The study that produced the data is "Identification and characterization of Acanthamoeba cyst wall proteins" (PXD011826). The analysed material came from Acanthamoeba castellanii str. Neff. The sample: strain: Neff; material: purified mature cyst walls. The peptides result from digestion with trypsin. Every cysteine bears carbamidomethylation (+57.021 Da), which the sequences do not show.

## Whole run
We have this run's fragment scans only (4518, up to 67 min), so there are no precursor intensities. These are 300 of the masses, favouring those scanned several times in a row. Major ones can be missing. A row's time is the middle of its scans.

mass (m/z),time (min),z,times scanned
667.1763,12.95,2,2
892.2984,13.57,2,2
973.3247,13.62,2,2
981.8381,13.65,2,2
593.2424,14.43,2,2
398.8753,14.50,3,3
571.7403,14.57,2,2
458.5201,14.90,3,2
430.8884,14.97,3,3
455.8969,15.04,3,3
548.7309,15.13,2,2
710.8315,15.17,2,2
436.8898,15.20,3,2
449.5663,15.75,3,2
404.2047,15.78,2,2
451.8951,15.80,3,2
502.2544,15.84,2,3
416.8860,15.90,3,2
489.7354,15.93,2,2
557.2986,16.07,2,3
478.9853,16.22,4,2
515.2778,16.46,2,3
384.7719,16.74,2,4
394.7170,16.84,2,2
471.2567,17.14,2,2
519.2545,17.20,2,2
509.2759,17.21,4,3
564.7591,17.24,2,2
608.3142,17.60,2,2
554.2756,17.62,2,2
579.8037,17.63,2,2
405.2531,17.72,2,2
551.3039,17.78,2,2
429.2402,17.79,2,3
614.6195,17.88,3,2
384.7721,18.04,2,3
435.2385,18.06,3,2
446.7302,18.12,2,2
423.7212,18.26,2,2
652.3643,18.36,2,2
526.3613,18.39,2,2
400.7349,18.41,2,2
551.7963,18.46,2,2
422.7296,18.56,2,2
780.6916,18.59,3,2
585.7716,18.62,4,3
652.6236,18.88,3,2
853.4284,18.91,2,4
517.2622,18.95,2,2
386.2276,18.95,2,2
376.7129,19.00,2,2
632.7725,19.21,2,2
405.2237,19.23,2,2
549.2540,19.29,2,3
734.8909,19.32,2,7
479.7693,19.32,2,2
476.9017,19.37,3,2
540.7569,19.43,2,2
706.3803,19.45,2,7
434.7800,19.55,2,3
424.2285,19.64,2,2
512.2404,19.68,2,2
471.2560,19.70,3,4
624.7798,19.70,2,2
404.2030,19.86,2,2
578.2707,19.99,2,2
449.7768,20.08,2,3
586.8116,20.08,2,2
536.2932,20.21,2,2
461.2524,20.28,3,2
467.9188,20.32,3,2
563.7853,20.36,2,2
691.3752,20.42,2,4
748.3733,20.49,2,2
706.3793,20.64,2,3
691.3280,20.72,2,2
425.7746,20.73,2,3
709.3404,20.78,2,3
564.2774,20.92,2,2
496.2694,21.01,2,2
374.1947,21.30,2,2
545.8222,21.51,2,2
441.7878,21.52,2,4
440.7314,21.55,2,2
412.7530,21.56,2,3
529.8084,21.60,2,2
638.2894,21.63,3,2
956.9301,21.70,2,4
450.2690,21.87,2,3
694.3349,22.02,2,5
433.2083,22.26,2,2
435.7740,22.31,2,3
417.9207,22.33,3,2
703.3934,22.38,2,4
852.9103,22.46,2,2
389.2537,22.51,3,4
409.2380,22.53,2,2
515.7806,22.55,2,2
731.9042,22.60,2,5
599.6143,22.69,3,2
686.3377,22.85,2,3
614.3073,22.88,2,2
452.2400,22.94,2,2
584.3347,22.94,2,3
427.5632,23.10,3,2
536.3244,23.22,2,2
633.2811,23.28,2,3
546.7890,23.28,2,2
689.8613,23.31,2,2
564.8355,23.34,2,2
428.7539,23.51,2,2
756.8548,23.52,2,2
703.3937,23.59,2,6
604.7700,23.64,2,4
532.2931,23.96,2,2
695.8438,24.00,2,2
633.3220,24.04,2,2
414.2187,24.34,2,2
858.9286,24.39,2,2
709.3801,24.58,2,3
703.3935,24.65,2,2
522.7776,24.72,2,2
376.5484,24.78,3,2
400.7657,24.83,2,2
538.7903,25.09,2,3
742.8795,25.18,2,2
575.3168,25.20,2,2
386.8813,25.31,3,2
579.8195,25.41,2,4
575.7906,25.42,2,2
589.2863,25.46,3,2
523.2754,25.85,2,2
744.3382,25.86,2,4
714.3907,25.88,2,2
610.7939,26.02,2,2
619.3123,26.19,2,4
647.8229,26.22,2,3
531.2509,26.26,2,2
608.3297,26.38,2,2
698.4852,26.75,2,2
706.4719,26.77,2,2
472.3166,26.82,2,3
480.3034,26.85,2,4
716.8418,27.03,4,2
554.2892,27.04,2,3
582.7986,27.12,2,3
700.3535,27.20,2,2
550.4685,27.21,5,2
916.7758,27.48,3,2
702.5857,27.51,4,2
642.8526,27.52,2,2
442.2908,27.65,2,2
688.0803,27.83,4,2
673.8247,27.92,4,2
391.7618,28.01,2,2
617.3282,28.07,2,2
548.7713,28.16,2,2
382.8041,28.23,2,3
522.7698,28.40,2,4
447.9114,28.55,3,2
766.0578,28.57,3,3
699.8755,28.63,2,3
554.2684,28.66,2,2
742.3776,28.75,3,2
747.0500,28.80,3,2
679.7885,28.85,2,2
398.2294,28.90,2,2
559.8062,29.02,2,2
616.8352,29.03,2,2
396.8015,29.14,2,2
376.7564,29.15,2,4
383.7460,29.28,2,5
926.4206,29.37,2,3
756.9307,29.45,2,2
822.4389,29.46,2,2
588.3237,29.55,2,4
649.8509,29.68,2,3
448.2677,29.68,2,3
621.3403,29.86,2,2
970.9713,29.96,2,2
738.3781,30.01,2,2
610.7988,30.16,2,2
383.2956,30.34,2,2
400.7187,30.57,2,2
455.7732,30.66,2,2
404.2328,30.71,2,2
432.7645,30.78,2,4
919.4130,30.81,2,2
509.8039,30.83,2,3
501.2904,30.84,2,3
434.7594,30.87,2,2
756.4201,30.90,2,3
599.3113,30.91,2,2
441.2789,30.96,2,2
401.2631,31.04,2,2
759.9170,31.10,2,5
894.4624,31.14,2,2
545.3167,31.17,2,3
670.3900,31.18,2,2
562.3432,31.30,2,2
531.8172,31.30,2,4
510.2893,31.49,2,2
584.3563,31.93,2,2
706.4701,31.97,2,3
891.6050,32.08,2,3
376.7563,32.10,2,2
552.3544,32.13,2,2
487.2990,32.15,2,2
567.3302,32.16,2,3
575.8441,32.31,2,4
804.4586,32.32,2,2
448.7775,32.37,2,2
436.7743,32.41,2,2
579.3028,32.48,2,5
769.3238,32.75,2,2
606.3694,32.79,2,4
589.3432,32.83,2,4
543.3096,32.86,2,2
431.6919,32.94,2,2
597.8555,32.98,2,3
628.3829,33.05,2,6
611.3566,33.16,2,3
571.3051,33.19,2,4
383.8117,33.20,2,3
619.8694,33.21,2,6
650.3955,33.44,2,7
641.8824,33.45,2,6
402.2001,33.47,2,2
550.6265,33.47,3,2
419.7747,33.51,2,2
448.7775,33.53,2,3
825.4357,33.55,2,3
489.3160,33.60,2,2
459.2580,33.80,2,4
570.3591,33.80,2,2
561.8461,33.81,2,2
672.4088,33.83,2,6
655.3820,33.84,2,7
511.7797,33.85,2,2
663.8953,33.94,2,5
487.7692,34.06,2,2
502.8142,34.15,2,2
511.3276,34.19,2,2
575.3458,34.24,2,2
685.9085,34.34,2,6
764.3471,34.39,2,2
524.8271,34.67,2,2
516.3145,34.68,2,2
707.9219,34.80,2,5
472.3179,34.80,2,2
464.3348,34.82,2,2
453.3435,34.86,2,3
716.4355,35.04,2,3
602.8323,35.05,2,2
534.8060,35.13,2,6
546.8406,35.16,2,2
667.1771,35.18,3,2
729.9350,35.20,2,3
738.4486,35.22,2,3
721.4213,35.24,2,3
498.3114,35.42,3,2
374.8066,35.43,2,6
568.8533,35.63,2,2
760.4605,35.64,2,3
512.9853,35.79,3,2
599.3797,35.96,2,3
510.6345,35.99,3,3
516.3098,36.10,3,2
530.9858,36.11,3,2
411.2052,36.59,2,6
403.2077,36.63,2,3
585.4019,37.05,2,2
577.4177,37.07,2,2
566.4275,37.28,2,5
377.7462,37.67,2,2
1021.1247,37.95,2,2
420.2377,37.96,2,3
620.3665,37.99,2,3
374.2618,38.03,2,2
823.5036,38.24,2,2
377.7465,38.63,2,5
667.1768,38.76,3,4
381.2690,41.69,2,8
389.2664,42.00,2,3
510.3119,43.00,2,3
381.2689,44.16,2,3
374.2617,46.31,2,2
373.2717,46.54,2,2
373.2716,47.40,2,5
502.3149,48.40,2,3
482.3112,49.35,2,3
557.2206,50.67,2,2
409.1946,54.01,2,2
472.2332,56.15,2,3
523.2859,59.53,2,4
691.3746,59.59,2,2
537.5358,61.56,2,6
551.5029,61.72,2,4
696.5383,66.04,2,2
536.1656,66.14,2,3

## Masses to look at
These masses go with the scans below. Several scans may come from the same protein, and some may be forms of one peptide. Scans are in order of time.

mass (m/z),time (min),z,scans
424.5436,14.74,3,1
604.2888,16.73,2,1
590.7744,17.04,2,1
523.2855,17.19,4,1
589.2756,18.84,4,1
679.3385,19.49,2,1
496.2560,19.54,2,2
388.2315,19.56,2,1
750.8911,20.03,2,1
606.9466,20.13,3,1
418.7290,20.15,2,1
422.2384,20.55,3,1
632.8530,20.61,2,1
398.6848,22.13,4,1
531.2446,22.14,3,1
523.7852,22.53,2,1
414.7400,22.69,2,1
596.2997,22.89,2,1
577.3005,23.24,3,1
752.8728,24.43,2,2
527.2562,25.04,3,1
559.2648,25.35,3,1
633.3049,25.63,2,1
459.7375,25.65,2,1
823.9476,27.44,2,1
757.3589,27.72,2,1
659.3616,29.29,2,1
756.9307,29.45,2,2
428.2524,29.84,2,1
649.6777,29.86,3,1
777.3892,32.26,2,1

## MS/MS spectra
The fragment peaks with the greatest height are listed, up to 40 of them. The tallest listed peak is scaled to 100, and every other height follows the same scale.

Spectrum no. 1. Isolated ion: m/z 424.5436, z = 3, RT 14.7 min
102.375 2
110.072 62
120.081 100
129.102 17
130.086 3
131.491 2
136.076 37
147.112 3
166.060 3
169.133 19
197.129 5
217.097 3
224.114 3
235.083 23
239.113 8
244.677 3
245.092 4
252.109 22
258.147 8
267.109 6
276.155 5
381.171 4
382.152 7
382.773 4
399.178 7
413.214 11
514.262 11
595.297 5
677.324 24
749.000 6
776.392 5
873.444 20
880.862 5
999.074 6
Shortlist:
  FNHPVYTHEK - 99%
Protein: H/ACA ribonucleoprotein complex subunit (ACA1_362640, L8GGA8)
Annotation: [(110.07, "H immonium"), (120.08, "F immonium"), (129.10, "y1-H2O"), (130.09, "y1-NH3"), (136.08, "Y immonium"), (147.11, "y1"), (169.13, "PV-CO internal"), (197.13, "PV internal"), (224.11, "NH-CO internal"), (239.11, "TH internal"), (245.09, "b2-NH3"), (252.11, "NH internal"), (258.15, "y2-H2O"), (267.11, "HE internal"), (276.16, "y2"), (381.17, "b3-H2O"), (382.15, "b3-NH3"), (399.18, "b3"), (413.21, "y3"), (514.26, "y4"), (595.30, "b5"), (677.32, "y5"), (776.39, "y6"), (873.44, "y7")]

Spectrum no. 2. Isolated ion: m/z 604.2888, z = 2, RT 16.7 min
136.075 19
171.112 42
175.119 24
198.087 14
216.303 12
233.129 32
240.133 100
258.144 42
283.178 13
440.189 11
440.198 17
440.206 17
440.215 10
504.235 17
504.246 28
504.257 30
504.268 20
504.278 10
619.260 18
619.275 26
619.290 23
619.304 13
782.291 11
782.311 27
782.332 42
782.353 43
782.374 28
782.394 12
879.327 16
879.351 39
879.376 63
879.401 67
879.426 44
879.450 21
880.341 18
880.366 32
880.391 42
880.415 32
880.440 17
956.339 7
Shortlist:
  LGSAPYDSNAGR - 99%
Protein: peptidylprolyl isomerase (ACA1_325260, L8GPH9)
Annotation: [(136.08, "Y immonium"), (171.11, "b2"), (175.12, "y1"), (240.13, "b3-H2O"), (258.14, "b3"), (440.20, "y8++"), (504.26, "y5"), (619.28, "y6"), (782.35, "y7"), (879.40, "y8")]

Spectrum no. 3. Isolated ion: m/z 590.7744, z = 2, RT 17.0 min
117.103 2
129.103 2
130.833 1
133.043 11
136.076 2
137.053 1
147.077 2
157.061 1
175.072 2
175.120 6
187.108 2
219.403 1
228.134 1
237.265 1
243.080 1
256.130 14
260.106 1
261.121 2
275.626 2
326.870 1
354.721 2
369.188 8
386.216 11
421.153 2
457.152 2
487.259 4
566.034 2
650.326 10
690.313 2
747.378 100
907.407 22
Shortlist:
  SSVCPYTPNR - 99%
Protein: Serine proteinase (ACA1_155550, L8H1H6)
Annotation: [(133.04, "C(cam) immonium"), (136.08, "Y immonium"), (147.08, "a2"), (157.06, "b2-H2O"), (175.07, "b2"), (175.12, "y1"), (187.11, "SV internal"), (256.13, "b3-H2O"), (260.11, "VC internal"), (261.12, "PY internal"), (369.19, "y3-NH3"), (386.22, "y3"), (421.15, "CPY internal"), (487.26, "y4"), (650.33, "y5"), (747.38, "y6"), (907.41, "y7")]

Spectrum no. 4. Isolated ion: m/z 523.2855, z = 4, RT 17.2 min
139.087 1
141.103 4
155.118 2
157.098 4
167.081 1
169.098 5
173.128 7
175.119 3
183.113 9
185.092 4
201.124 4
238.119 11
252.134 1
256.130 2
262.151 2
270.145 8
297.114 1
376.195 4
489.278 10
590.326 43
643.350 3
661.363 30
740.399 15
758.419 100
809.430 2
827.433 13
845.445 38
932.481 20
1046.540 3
Shortlist: no peptide assigned

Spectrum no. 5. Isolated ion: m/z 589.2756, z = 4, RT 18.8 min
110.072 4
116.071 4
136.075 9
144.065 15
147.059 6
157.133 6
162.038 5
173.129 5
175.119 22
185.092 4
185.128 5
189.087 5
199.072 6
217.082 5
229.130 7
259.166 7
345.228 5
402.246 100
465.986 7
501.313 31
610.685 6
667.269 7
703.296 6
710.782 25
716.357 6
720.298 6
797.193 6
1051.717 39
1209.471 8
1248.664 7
Shortlist: no peptide assigned

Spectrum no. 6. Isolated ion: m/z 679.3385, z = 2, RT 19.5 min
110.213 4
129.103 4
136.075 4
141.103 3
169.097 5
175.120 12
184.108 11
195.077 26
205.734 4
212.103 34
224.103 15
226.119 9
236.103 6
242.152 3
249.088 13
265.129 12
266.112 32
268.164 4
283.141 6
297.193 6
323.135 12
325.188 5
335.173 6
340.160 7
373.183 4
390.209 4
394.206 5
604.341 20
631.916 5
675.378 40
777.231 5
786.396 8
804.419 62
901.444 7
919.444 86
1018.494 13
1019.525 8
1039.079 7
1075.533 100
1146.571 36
Shortlist:
  NPAGVDEATLNTR - 99%
Protein: Tetratricopeptide repeat domain containing protein (ACA1_094400, L8GIF5)
Annotation: [(141.10, "PA-CO internal"), (169.10, "PA internal"), (175.12, "y1"), (184.11, "a2"), (195.08, "b2-NH3"), (212.10, "b2"), (226.12, "PAG internal"), (265.13, "b3-H2O"), (266.11, "b3-NH3"), (283.14, "b3"), (323.14, "b4-NH3"), (325.19, "PAGV internal"), (340.16, "b4"), (373.18, "y3-NH3"), (390.21, "y3"), (394.21, "y7-NH3++"), (604.34, "y5"), (675.38, "y6"), (786.40, "y7-H2O"), (804.42, "y7"), (901.44, "y8-H2O"), (919.44, "y8"), (1075.53, "y10"), (1146.57, "y11")]

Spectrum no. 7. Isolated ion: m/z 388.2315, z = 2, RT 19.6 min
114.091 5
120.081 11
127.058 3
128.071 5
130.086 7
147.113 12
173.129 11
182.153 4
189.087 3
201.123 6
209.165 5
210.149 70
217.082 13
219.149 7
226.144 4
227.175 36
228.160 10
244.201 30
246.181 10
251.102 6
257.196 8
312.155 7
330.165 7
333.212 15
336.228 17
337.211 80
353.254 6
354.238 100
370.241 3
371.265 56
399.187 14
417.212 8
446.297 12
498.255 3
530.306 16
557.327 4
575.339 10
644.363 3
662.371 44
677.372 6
Shortlist:
  LSELSVK - 99%
Protein: dihydrolipoyllysine-residue succinyltransferase (ACA1_320830, L8GT97)
Annotation: [(130.09, "y1-NH3"), (147.11, "y1"), (173.13, "a2"), (201.12, "b2"), (246.18, "y2"), (312.16, "b3-H2O"), (330.17, "b3"), (333.21, "y3"), (446.30, "y4"), (557.33, "y5-H2O"), (575.34, "y5"), (644.36, "y6-H2O"), (662.37, "y6")]

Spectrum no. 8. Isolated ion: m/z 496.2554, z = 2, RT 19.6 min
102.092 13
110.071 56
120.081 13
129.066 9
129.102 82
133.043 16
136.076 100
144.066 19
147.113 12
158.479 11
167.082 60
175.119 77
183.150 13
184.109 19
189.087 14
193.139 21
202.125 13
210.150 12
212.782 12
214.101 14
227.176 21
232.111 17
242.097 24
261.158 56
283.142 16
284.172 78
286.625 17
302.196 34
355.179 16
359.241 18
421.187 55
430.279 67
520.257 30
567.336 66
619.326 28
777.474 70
Shortlist: no reliable match

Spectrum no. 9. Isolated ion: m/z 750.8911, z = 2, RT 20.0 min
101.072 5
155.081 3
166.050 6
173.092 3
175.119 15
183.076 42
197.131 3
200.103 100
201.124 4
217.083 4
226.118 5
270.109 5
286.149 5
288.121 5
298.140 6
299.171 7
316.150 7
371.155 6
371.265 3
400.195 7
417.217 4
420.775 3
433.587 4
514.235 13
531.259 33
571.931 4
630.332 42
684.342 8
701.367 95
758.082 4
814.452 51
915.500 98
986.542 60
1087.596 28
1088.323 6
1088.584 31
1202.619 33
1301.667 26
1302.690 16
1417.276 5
Shortlist:
  AQVDTATLAVNNQR - 99%
Protein: Uncharacterized protein (ACA1_069210, L8HDM4)
Annotation: [(101.07, "Q immonium"), (155.08, "TA-H2O internal"), (173.09, "TA internal"), (175.12, "y1"), (183.08, "b2-NH3"), (200.10, "b2"), (217.08, "DT internal"), (270.11, "DTA-H2O internal"), (286.15, "y2-NH3"), (288.12, "DTA internal"), (298.14, "VDT-H2O internal"), (299.17, "b3"), (316.15, "VDT internal"), (400.20, "y3-NH3"), (417.22, "y3"), (514.24, "y4-NH3"), (531.26, "y4"), (630.33, "y5"), (684.34, "y6-NH3"), (701.37, "y6"), (814.45, "y7"), (915.50, "y8"), (986.54, "y9"), (1087.60, "y10"), (1202.62, "y11"), (1301.67, "y12")]

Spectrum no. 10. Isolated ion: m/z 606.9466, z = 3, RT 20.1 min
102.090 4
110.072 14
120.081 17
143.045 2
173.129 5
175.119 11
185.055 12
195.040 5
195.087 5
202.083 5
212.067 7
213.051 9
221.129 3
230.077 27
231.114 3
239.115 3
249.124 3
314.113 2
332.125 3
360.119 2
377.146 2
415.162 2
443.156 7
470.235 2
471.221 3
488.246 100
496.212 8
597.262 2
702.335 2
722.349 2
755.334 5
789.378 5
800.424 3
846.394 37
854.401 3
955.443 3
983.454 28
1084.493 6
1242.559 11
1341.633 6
Shortlist:
  DNFTVSATHGSVDPSER - 99%
Protein: RNA helicase (ACA1_054340, L8H7J0)
Annotation: [(110.07, "H immonium"), (120.08, "F immonium"), (175.12, "y1"), (195.09, "HG internal"), (202.08, "a2"), (212.07, "b2-H2O"), (213.05, "b2-NH3"), (221.13, "FT-CO internal"), (230.08, "b2"), (231.11, "FT-H2O internal"), (239.12, "TH internal"), (249.12, "FT internal"), (360.12, "b3-NH3"), (377.15, "b3"), (470.24, "y4-H2O"), (471.22, "y4-NH3"), (488.25, "y4"), (702.34, "y6"), (789.38, "y7"), (846.39, "y8"), (983.45, "y9"), (1084.49, "y10"), (1242.56, "y12"), (1341.63, "y13")]

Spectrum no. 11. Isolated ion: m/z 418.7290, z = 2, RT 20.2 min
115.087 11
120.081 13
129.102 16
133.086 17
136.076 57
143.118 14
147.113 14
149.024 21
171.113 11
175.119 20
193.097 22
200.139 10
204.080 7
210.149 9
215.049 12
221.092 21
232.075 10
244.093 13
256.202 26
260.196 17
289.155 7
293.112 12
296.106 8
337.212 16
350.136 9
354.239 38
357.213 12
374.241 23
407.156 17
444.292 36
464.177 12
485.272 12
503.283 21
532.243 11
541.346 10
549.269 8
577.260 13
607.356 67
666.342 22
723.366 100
Shortlist:
  LGYENLK - 99%
Protein: Uncharacterized protein (ACA1_174580, L8HHV7)
Annotation: [(129.10, "y1-H2O"), (136.08, "Y immonium"), (143.12, "a2"), (147.11, "y1"), (171.11, "b2"), (260.20, "y2"), (350.14, "GYE internal"), (357.21, "y3-NH3"), (374.24, "y3"), (407.16, "YEN internal"), (464.18, "GYEN internal"), (485.27, "y4-H2O"), (503.28, "y4"), (549.27, "a5"), (577.26, "b5"), (666.34, "y5"), (723.37, "y6")]

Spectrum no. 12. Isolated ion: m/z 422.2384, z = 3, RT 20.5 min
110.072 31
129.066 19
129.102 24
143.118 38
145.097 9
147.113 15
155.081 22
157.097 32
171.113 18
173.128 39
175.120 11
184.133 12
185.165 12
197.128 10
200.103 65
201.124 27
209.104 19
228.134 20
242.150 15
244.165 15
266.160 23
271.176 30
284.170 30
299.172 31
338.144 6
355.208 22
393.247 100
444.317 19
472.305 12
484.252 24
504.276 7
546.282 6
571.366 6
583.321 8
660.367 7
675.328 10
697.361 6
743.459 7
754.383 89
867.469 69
Shortlist:
  VGAAVLGNVEAHK - 99%
Protein: peptidylprolyl isomerase (ACA1_325260, L8GPH9)
Annotation: [(110.07, "H immonium"), (129.07, "GA internal"), (129.10, "a2"), (143.12, "AV-CO internal"), (147.11, "y1"), (157.10, "b2"), (171.11, "AV internal"), (200.10, "GAA internal"), (209.10, "AH internal"), (228.13, "b3"), (242.15, "AAV internal"), (266.16, "y2-H2O"), (271.18, "a4"), (284.17, "y2"), (299.17, "b4"), (338.14, "EAH internal"), (355.21, "y3"), (484.25, "y4"), (583.32, "y5"), (697.36, "y6"), (754.38, "y7"), (867.47, "y8")]

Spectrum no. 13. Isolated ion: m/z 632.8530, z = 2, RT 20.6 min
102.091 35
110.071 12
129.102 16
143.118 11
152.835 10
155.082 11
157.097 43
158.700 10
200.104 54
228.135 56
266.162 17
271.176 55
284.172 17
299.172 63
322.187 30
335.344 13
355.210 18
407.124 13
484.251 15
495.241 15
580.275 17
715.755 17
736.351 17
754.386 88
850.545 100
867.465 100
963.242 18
The same neutral mass as scan 12, in a different charge state and at about the same time. The peaks in common include that scan's b2, b3, b4, y2, y3, y4, y7 and y8.
Shortlist:
  VGAAVLGNVEAHK - 99%
Protein: peptidylprolyl isomerase (ACA1_325260, L8GPH9)
Annotation: [(110.07, "H immonium"), (129.10, "a2"), (157.10, "b2"), (200.10, "GAA internal"), (228.14, "b3"), (266.16, "y2-H2O"), (271.18, "a4"), (284.17, "y2"), (299.17, "b4"), (355.21, "y3"), (484.25, "y4"), (754.39, "y7"), (867.47, "y8")]

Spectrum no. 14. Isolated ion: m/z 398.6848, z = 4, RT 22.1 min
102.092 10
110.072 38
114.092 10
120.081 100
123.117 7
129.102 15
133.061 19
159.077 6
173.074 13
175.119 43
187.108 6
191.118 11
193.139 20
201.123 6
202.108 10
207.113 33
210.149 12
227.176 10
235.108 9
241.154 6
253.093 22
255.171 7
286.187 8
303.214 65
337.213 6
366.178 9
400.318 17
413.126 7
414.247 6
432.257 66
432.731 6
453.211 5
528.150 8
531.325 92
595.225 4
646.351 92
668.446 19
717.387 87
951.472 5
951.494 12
Shortlist:
  DCDHLSFADVEKR - 99%
Protein: dihydrolipoyllysine-residue succinyltransferase (ACA1_320830, L8GT97)
Annotation: [(110.07, "H immonium"), (120.08, "F immonium"), (175.12, "y1"), (201.12, "LS internal"), (207.11, "SF-CO internal"), (235.11, "SF internal"), (253.09, "DH internal"), (286.19, "y2-NH3"), (303.21, "y2"), (366.18, "DHL internal"), (413.13, "CDH internal"), (414.25, "y3-H2O"), (432.26, "y3"), (432.73, "y7++"), (453.21, "DHLS internal"), (528.15, "b4"), (531.33, "y4"), (646.35, "y5"), (717.39, "y6"), (951.49, "y8")]

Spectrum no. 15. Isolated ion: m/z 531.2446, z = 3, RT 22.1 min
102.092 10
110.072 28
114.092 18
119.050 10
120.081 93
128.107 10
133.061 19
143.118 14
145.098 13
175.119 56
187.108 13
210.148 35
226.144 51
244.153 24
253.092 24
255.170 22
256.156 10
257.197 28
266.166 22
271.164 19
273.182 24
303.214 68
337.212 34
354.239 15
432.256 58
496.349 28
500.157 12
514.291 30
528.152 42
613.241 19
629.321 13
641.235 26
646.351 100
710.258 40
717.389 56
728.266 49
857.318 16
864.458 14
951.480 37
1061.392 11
Same neutral mass as scan 14, at another charge and at about the same time. Shared peaks include scan 14's b4, y1, y2, y3, y5, y6 and y8.
Shortlist:
  DCDHLSFADVEKR - 99%
Protein: dihydrolipoyllysine-residue succinyltransferase (ACA1_320830, L8GT97)
Annotation: [(110.07, "H immonium"), (120.08, "F immonium"), (175.12, "y1"), (253.09, "DH internal"), (266.17, "y4++"), (303.21, "y2"), (432.26, "y3"), (500.16, "a4"), (528.15, "b4"), (613.24, "a5"), (629.32, "y5-NH3"), (641.24, "b5"), (646.35, "y5"), (710.26, "b6-H2O"), (717.39, "y6"), (728.27, "b6"), (857.32, "b7-H2O"), (864.46, "y7"), (951.48, "y8"), (1061.39, "b9")]

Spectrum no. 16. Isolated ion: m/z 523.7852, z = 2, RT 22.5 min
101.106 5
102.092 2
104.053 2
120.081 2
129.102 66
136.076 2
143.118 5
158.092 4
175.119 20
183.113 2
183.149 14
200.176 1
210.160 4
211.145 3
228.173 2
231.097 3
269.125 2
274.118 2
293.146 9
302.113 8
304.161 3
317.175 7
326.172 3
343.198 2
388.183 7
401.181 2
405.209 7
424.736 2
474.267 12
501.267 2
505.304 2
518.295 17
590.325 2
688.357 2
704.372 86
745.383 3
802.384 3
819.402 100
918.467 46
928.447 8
Shortlist:
  KVDWLTER - 99%
Protein: RNA helicase (ACA1_054340, L8H7J0)
Annotation: [(101.11, "a1"), (158.09, "y1-NH3"), (175.12, "y1"), (200.18, "a2"), (210.16, "b2-H2O"), (211.15, "b2-NH3"), (228.17, "b2"), (231.10, "TE internal"), (274.12, "DW-CO internal"), (302.11, "DW internal"), (304.16, "y2"), (326.17, "b3-NH3"), (343.20, "b3"), (388.18, "y3-NH3"), (401.18, "VDW internal"), (405.21, "y3"), (501.27, "y4-NH3"), (518.30, "y4"), (704.37, "y5"), (819.40, "y6"), (918.47, "y7")]

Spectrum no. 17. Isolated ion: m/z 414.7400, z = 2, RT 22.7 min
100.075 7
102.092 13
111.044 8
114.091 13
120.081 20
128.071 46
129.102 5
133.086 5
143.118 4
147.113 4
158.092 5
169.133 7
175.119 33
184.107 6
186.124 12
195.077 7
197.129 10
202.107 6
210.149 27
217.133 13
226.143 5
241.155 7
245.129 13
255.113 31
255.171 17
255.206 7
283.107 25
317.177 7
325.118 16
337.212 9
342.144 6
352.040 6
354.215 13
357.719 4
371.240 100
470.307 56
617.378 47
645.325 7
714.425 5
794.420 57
Shortlist:
  NPFVPVR - 98%
Protein: CBS domain containing protein (ACA1_067770, L8HEJ6)
Annotation: [(120.08, "F immonium"), (158.09, "y1-NH3"), (169.13, "VP-CO internal"), (175.12, "y1"), (184.11, "a2"), (195.08, "b2-NH3"), (197.13, "VP internal"), (217.13, "PF-CO internal"), (245.13, "PF internal"), (342.14, "b3-NH3"), (354.22, "y3-NH3"), (357.72, "y6++"), (371.24, "y3"), (470.31, "y4"), (617.38, "y5"), (714.43, "y6")]

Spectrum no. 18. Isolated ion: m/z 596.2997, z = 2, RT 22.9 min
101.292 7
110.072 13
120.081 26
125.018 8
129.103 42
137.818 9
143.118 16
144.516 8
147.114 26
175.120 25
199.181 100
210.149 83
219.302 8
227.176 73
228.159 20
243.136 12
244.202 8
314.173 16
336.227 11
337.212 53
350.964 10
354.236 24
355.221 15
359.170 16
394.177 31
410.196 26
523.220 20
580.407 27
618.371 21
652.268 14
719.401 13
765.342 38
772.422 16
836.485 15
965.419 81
Shortlist:
  ILAELEESCK - 95%
Protein: PCI domain containing protein (ACA1_288500, L8HHU6)
Annotation: [(129.10, "y1-H2O"), (147.11, "y1"), (199.18, "a2"), (227.18, "b2"), (243.14, "EL internal"), (314.17, "LAE internal"), (394.18, "y3"), (523.22, "y4"), (652.27, "y5"), (765.34, "y6"), (965.42, "y8")]

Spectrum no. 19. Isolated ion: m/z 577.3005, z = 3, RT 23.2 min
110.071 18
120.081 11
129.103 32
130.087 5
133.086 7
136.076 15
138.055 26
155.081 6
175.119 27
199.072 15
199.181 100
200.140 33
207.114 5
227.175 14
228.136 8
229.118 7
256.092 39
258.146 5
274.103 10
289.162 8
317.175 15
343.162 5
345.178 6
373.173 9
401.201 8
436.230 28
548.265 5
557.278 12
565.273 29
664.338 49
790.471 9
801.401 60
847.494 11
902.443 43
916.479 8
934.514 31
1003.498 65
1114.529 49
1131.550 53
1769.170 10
Shortlist:
  IIDTGVQTTHVEFGGR - 99%
Protein: Serine proteinase (ACA1_155550, L8H1H6)
Annotation: [(110.07, "H immonium"), (120.08, "F immonium"), (175.12, "y1"), (199.18, "a2"), (200.14, "VQ-CO internal"), (227.18, "b2"), (228.14, "VQ internal"), (229.12, "ID internal"), (256.09, "DTG-H2O internal"), (258.15, "TGV internal"), (274.10, "DTG internal"), (289.16, "y3"), (373.17, "DTGV internal"), (401.20, "y7++"), (436.23, "y4"), (557.28, "y10-H2O++"), (565.27, "y5"), (664.34, "y6"), (801.40, "y7"), (902.44, "y8"), (1003.50, "y9"), (1114.53, "y10-NH3"), (1131.55, "y10")]

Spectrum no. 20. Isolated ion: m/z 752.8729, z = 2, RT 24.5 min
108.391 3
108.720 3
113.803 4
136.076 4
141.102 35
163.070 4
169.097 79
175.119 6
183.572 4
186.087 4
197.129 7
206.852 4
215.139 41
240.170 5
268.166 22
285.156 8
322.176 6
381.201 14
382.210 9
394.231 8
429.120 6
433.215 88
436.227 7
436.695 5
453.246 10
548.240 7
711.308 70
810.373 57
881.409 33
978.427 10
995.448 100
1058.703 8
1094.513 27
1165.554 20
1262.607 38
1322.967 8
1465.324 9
Shortlist:
  EIPAVNAVYDGSNR - 99%
Protein: dihydrolipoyllysine-residue succinyltransferase (ACA1_320830, L8GT97)
Annotation: [(136.08, "Y immonium"), (141.10, "PA-CO internal"), (169.10, "PA internal"), (175.12, "y1"), (186.09, "NA internal"), (215.14, "a2"), (268.17, "PAV internal"), (285.16, "AVN internal"), (322.18, "b3-H2O"), (382.21, "PAVN internal"), (433.22, "y4"), (453.25, "PAVNA internal"), (548.24, "y5"), (711.31, "y6"), (810.37, "y7"), (881.41, "y8"), (978.43, "y9-NH3"), (995.45, "y9"), (1094.51, "y10"), (1165.55, "y11"), (1262.61, "y12")]

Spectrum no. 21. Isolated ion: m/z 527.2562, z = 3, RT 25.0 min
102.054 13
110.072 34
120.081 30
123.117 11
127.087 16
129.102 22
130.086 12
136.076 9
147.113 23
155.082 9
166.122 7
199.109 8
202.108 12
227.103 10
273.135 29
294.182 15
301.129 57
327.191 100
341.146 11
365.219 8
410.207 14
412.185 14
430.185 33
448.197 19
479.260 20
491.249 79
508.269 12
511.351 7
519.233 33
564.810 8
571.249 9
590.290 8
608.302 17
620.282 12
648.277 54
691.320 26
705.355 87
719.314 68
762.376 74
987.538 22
Shortlist:
  HYFAEAVGPENAFK - 99%
Protein: Mitochondrial phosphate transporter, putative (ACA1_173800, L8HHN8)
Annotation: [(102.05, "E immonium"), (110.07, "H immonium"), (120.08, "F immonium"), (127.09, "GP-CO internal"), (129.10, "y1-H2O"), (130.09, "y1-NH3"), (136.08, "Y immonium"), (147.11, "y1"), (155.08, "GP internal"), (199.11, "PE-CO internal"), (227.10, "PE internal"), (273.14, "a2"), (294.18, "y2"), (301.13, "b2"), (341.15, "PEN internal"), (365.22, "y3"), (412.19, "PENA internal"), (430.19, "b3-H2O"), (448.20, "b3"), (479.26, "y4"), (519.23, "b4"), (590.29, "y5-H2O"), (608.30, "y5"), (620.28, "a5"), (648.28, "b5"), (691.32, "a6"), (705.36, "y6"), (719.31, "b6"), (762.38, "y7")]

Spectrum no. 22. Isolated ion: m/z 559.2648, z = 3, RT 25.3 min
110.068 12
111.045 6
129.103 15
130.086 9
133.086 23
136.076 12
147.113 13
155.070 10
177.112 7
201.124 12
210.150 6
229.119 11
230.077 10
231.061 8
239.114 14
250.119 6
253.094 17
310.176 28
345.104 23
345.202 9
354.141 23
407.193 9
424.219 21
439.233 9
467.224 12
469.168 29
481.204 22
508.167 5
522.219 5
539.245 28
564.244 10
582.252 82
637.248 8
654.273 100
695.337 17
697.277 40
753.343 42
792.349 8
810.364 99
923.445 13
Shortlist:
  IDTHDIDLVDDNYK - 99%
Protein: Serine proteinase (ACA1_155550, L8H1H6)
Annotation: [(129.10, "y1-H2O"), (130.09, "y1-NH3"), (136.08, "Y immonium"), (147.11, "y1"), (201.12, "a2"), (229.12, "b2"), (230.08, "DN internal"), (231.06, "DD internal"), (239.11, "TH internal"), (253.09, "HD internal"), (310.18, "y2"), (345.10, "DDN internal"), (354.14, "DTH internal"), (407.19, "y3-NH3"), (424.22, "y3"), (439.23, "a4"), (467.22, "b4"), (469.17, "DTHD internal"), (481.20, "HDID internal"), (508.17, "DDNY internal"), (522.22, "y4-NH3"), (539.25, "y4"), (564.24, "b5-H2O"), (582.25, "b5"), (637.25, "y5-NH3"), (654.27, "y5"), (695.34, "b6"), (753.34, "y6"), (792.35, "b7-H2O"), (810.36, "b7"), (923.45, "b8")]

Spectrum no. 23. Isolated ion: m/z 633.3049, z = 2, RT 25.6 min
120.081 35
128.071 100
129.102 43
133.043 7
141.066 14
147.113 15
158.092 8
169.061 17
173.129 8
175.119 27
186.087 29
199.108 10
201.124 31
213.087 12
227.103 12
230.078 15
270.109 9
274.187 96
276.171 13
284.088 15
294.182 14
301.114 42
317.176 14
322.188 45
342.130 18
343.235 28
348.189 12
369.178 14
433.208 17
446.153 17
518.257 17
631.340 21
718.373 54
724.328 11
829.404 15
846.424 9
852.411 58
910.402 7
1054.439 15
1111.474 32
Shortlist:
  ANDISENDLFK - 95%
Protein: PCI domain containing protein (ACA1_288500, L8HHU6)
Annotation: [(120.08, "F immonium"), (129.10, "y1-H2O"), (147.11, "y1"), (158.09, "a2"), (169.06, "b2-NH3"), (186.09, "b2"), (276.17, "y2-H2O"), (284.09, "b3-NH3"), (294.18, "y2"), (301.11, "b3"), (446.15, "SEND internal"), (852.41, "y7")]

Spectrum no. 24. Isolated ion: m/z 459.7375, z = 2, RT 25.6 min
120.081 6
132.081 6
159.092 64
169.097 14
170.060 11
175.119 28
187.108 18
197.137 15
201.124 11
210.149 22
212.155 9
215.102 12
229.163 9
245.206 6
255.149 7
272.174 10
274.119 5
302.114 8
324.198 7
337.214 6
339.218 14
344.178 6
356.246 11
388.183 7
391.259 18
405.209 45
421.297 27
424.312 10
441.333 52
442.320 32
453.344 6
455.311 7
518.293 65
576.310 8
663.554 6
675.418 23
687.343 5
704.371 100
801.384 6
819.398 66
Compared with scan 16, the neutral mass is about 128.10 Da lighter. The peaks in common include that scan's y1, y3, y4, y5 and y6. Moved by the same mass: that scan's b3 to 215.10 (b2 here).
Shortlist:
  VDWLTER - 90%
Protein: RNA helicase (ACA1_054340, L8H7J0)
Annotation: [(159.09, "W immonium"), (175.12, "y1"), (187.11, "a2"), (215.10, "b2"), (274.12, "DW-CO internal"), (302.11, "DW internal"), (344.18, "y5-NH3++"), (388.18, "y3-NH3"), (405.21, "y3"), (518.29, "y4"), (687.34, "y5-NH3"), (704.37, "y5"), (801.38, "y6-H2O"), (819.40, "y6")]

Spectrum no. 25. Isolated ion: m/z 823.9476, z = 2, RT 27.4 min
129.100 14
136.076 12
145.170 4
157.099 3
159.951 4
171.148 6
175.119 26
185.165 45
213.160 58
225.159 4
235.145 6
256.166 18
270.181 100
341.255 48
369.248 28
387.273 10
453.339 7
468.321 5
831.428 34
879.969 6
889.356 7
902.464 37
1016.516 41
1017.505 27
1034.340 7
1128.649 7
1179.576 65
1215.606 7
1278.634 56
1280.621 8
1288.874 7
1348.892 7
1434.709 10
Shortlist:
  VLGVVYNASNNELVR - 99%
Protein: 40S ribosomal protein S8 (ACA1_288920, L8HJ08)
Annotation: [(136.08, "Y immonium"), (157.10, "GV internal"), (175.12, "y1"), (185.17, "a2"), (213.16, "b2"), (256.17, "GVV internal"), (270.18, "b3"), (341.26, "a4"), (369.25, "b4"), (387.27, "y3"), (468.32, "b5"), (831.43, "y7"), (902.46, "y8"), (1016.52, "y9"), (1179.58, "y10"), (1278.63, "y11"), (1434.71, "y13")]

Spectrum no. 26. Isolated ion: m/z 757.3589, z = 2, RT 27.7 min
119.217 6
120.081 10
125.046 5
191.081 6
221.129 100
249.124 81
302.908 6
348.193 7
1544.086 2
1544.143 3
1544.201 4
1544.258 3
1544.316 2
Shortlist:
  TFVLDEADEM[Oxidation]LSK - 60%
  another sequence or form - 40%
Protein: RNA helicase (ACA1_054340, L8H7J0), if the peptide is right
Annotation: [(120.08, "F immonium"), (221.13, "a2"), (249.12, "b2"), (348.19, "b3")]

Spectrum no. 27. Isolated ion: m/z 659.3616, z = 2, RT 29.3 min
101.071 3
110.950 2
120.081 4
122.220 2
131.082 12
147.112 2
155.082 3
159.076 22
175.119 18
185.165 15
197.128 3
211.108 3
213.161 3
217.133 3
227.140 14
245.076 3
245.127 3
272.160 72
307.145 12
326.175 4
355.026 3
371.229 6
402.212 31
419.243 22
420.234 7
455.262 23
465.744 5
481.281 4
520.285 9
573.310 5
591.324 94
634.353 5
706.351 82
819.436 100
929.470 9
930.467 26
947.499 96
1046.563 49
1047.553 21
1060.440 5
Shortlist:
  SAIVQIDATPFR - 99%
Protein: 40S ribosomal protein S8 (ACA1_288920, L8HJ08)
Annotation: [(101.07, "Q immonium"), (120.08, "F immonium"), (131.08, "a2"), (159.08, "b2"), (175.12, "y1"), (185.17, "IV-CO internal"), (213.16, "IV internal"), (217.13, "PF-CO internal"), (245.13, "PF internal"), (272.16, "b3"), (371.23, "b4"), (402.21, "y3-NH3"), (419.24, "y3"), (481.28, "b5-H2O"), (520.29, "y4"), (573.31, "y5-H2O"), (591.32, "y5"), (706.35, "y6"), (819.44, "y7"), (930.47, "y8-NH3"), (947.50, "y8"), (1046.56, "y9")]

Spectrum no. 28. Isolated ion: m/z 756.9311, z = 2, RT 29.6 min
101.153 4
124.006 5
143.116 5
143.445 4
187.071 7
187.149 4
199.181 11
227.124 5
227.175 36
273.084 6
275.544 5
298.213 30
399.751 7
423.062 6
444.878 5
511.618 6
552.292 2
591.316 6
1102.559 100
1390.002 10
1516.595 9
Shortlist:
  IIAIPPQLGYGASGR - 60%
  another sequence or form - 40%
Protein: peptidylprolyl isomerase (ACA1_325260, L8GPH9), if the peptide is right
Annotation: [(199.18, "a2"), (227.18, "b2"), (298.21, "b3"), (1102.56, "y11")]

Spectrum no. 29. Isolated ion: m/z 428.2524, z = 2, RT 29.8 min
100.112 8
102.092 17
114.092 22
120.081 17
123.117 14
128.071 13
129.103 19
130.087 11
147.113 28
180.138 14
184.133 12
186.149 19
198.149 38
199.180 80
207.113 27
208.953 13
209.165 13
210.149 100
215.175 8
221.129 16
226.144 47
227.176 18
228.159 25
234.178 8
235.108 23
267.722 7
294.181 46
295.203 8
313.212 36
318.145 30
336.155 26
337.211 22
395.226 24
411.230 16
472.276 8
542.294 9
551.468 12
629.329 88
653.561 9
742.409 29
Shortlist:
  IISFTFK - 95%
Protein: PCI domain containing protein (ACA1_288500, L8HHU6)
Annotation: [(120.08, "F immonium"), (129.10, "y1-H2O"), (130.09, "y1-NH3"), (147.11, "y1"), (199.18, "a2"), (209.17, "b2-H2O"), (227.18, "b2"), (294.18, "y2"), (318.15, "SFT-H2O internal"), (336.16, "SFT internal"), (395.23, "y3"), (542.29, "y4"), (629.33, "y5"), (742.41, "y6")]

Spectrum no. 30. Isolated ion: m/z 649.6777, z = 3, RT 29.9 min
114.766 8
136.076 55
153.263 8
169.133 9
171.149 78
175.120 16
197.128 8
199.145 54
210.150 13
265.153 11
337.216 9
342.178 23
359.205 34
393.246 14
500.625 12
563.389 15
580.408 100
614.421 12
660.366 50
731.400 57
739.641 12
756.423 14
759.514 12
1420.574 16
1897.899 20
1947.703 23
Shortlist:
  VVVDPVSATYNAATSLPSR - 90%
Protein: Uncharacterized protein (ACA1_174580, L8HHV7)
Annotation: [(136.08, "Y immonium"), (169.13, "PV-CO internal"), (171.15, "a2"), (175.12, "y1"), (197.13, "PV internal"), (199.15, "b2"), (342.18, "y3-NH3"), (359.21, "y3"), (660.37, "y6"), (731.40, "y7")]

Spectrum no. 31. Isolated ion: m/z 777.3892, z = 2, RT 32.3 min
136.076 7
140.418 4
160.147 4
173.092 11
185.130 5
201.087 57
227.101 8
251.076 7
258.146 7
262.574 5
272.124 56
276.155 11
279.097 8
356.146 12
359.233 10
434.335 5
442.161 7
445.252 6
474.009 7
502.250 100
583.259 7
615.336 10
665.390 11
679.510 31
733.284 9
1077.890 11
Shortlist:
  AEALLDYYLPEEK - 90%
Protein: Uncharacterized protein (ACA1_174580, L8HHV7)
Annotation: [(136.08, "Y immonium"), (173.09, "a2"), (185.13, "AL internal"), (201.09, "b2"), (227.10, "PE internal"), (258.15, "y2-H2O"), (272.12, "b3"), (276.16, "y2"), (279.10, "DY internal"), (356.15, "PEE internal"), (442.16, "DYY internal"), (502.25, "y4"), (615.34, "y5")]

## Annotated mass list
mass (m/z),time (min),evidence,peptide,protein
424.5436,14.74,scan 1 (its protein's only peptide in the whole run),FNHPVYTHEK,H/ACA ribonucleoprotein complex subunit (L8GGA8) (rests on one peptide)
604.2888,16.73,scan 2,LGSAPYDSNAGR,peptidylprolyl isomerase (L8GPH9)
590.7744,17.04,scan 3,SSVCPYTPNR,Serine proteinase (L8H1H6)
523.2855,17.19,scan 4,no label,-
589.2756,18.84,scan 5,no label,-
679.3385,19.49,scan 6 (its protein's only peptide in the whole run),NPAGVDEATLNTR,Tetratricopeptide repeat domain containing protein (L8GIF5) (rests on one peptide)
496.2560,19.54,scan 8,no label,-
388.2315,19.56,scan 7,LSELSVK,dihydrolipoyllysine-residue succinyltransferase (L8GT97)
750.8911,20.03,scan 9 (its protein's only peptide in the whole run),AQVDTATLAVNNQR,Uncharacterized protein (L8HDM4) (rests on one peptide)
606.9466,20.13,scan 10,DNFTVSATHGSVDPSER,RNA helicase (L8H7J0)
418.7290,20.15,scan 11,LGYENLK,Uncharacterized protein (L8HHV7)
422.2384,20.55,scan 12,VGAAVLGNVEAHK,peptidylprolyl isomerase (L8GPH9)
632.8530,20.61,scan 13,VGAAVLGNVEAHK,peptidylprolyl isomerase (L8GPH9)
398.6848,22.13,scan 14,DCDHLSFADVEKR,dihydrolipoyllysine-residue succinyltransferase (L8GT97)
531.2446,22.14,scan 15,DCDHLSFADVEKR,dihydrolipoyllysine-residue succinyltransferase (L8GT97)
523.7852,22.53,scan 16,KVDWLTER,RNA helicase (L8H7J0)
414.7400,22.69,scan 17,NPFVPVR,CBS domain containing protein (L8HEJ6)
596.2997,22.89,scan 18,ILAELEESCK,PCI domain containing protein (L8HHU6)
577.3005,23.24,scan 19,IIDTGVQTTHVEFGGR,Serine proteinase (L8H1H6)
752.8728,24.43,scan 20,EIPAVNAVYDGSNR,dihydrolipoyllysine-residue succinyltransferase (L8GT97)
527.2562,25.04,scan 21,HYFAEAVGPENAFK,"Mitochondrial phosphate transporter, putative (L8HHN8)"
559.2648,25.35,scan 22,IDTHDIDLVDDNYK,Serine proteinase (L8H1H6)
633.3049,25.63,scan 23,ANDISENDLFK,PCI domain containing protein (L8HHU6)
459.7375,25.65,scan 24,VDWLTER,RNA helicase (L8H7J0)
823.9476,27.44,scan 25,VLGVVYNASNNELVR,40S ribosomal protein S8 (L8HJ08)
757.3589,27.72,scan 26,TFVLDEADEM[Oxidation]LSK (uncertain),"RNA helicase (L8H7J0), if the peptide is right"
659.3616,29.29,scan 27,SAIVQIDATPFR,40S ribosomal protein S8 (L8HJ08)
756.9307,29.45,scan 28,IIAIPPQLGYGASGR (uncertain),"peptidylprolyl isomerase (L8GPH9), if the peptide is right"
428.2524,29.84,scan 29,IISFTFK,PCI domain containing protein (L8HHU6)
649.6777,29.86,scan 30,VVVDPVSATYNAATSLPSR,Uncharacterized protein (L8HHV7)
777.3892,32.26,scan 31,AEALLDYYLPEEK,Uncharacterized protein (L8HHV7)

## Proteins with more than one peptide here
- Scans 2, 12 and 13: 2 peptides of peptidylprolyl isomerase (ACA1_325260, L8GPH9). These scans cover residues 80-92 and 198-209 of its 1517 residues. Scan 28 may belong here too.
- Scans 3, 19 and 22: 3 peptides of Serine proteinase (ACA1_155550, L8H1H6). These scans cover residues 78-91, 103-118 and 352-361 of its 367 residues.
- Scans 7, 14, 15 and 20: 3 peptides of dihydrolipoyllysine-residue succinyltransferase (ACA1_320830, L8GT97). These scans cover residues 212-225 and 252-271 of its 371 residues.
- Scans 10, 16 and 24: 3 peptides of RNA helicase (ACA1_054340, L8H7J0). These scans cover residues 290-297 and 301-317 of its 412 residues. Scan 26 may belong here too.
- Scans 11, 30 and 31: 3 peptides of Uncharacterized protein (ACA1_174580, L8HHV7). These scans cover residues 118-136, 141-153 and 195-201 of its 303 residues.
- Scans 18, 23 and 29: 3 peptides of PCI domain containing protein (ACA1_288500, L8HHU6). These scans cover residues 94-100, 121-131 and 195-204 of its 467 residues.
- Scans 25 and 27: 2 peptides of 40S ribosomal protein S8 (ACA1_288920, L8HJ08). These scans cover residues 78-92 and 99-110 of its 250 residues.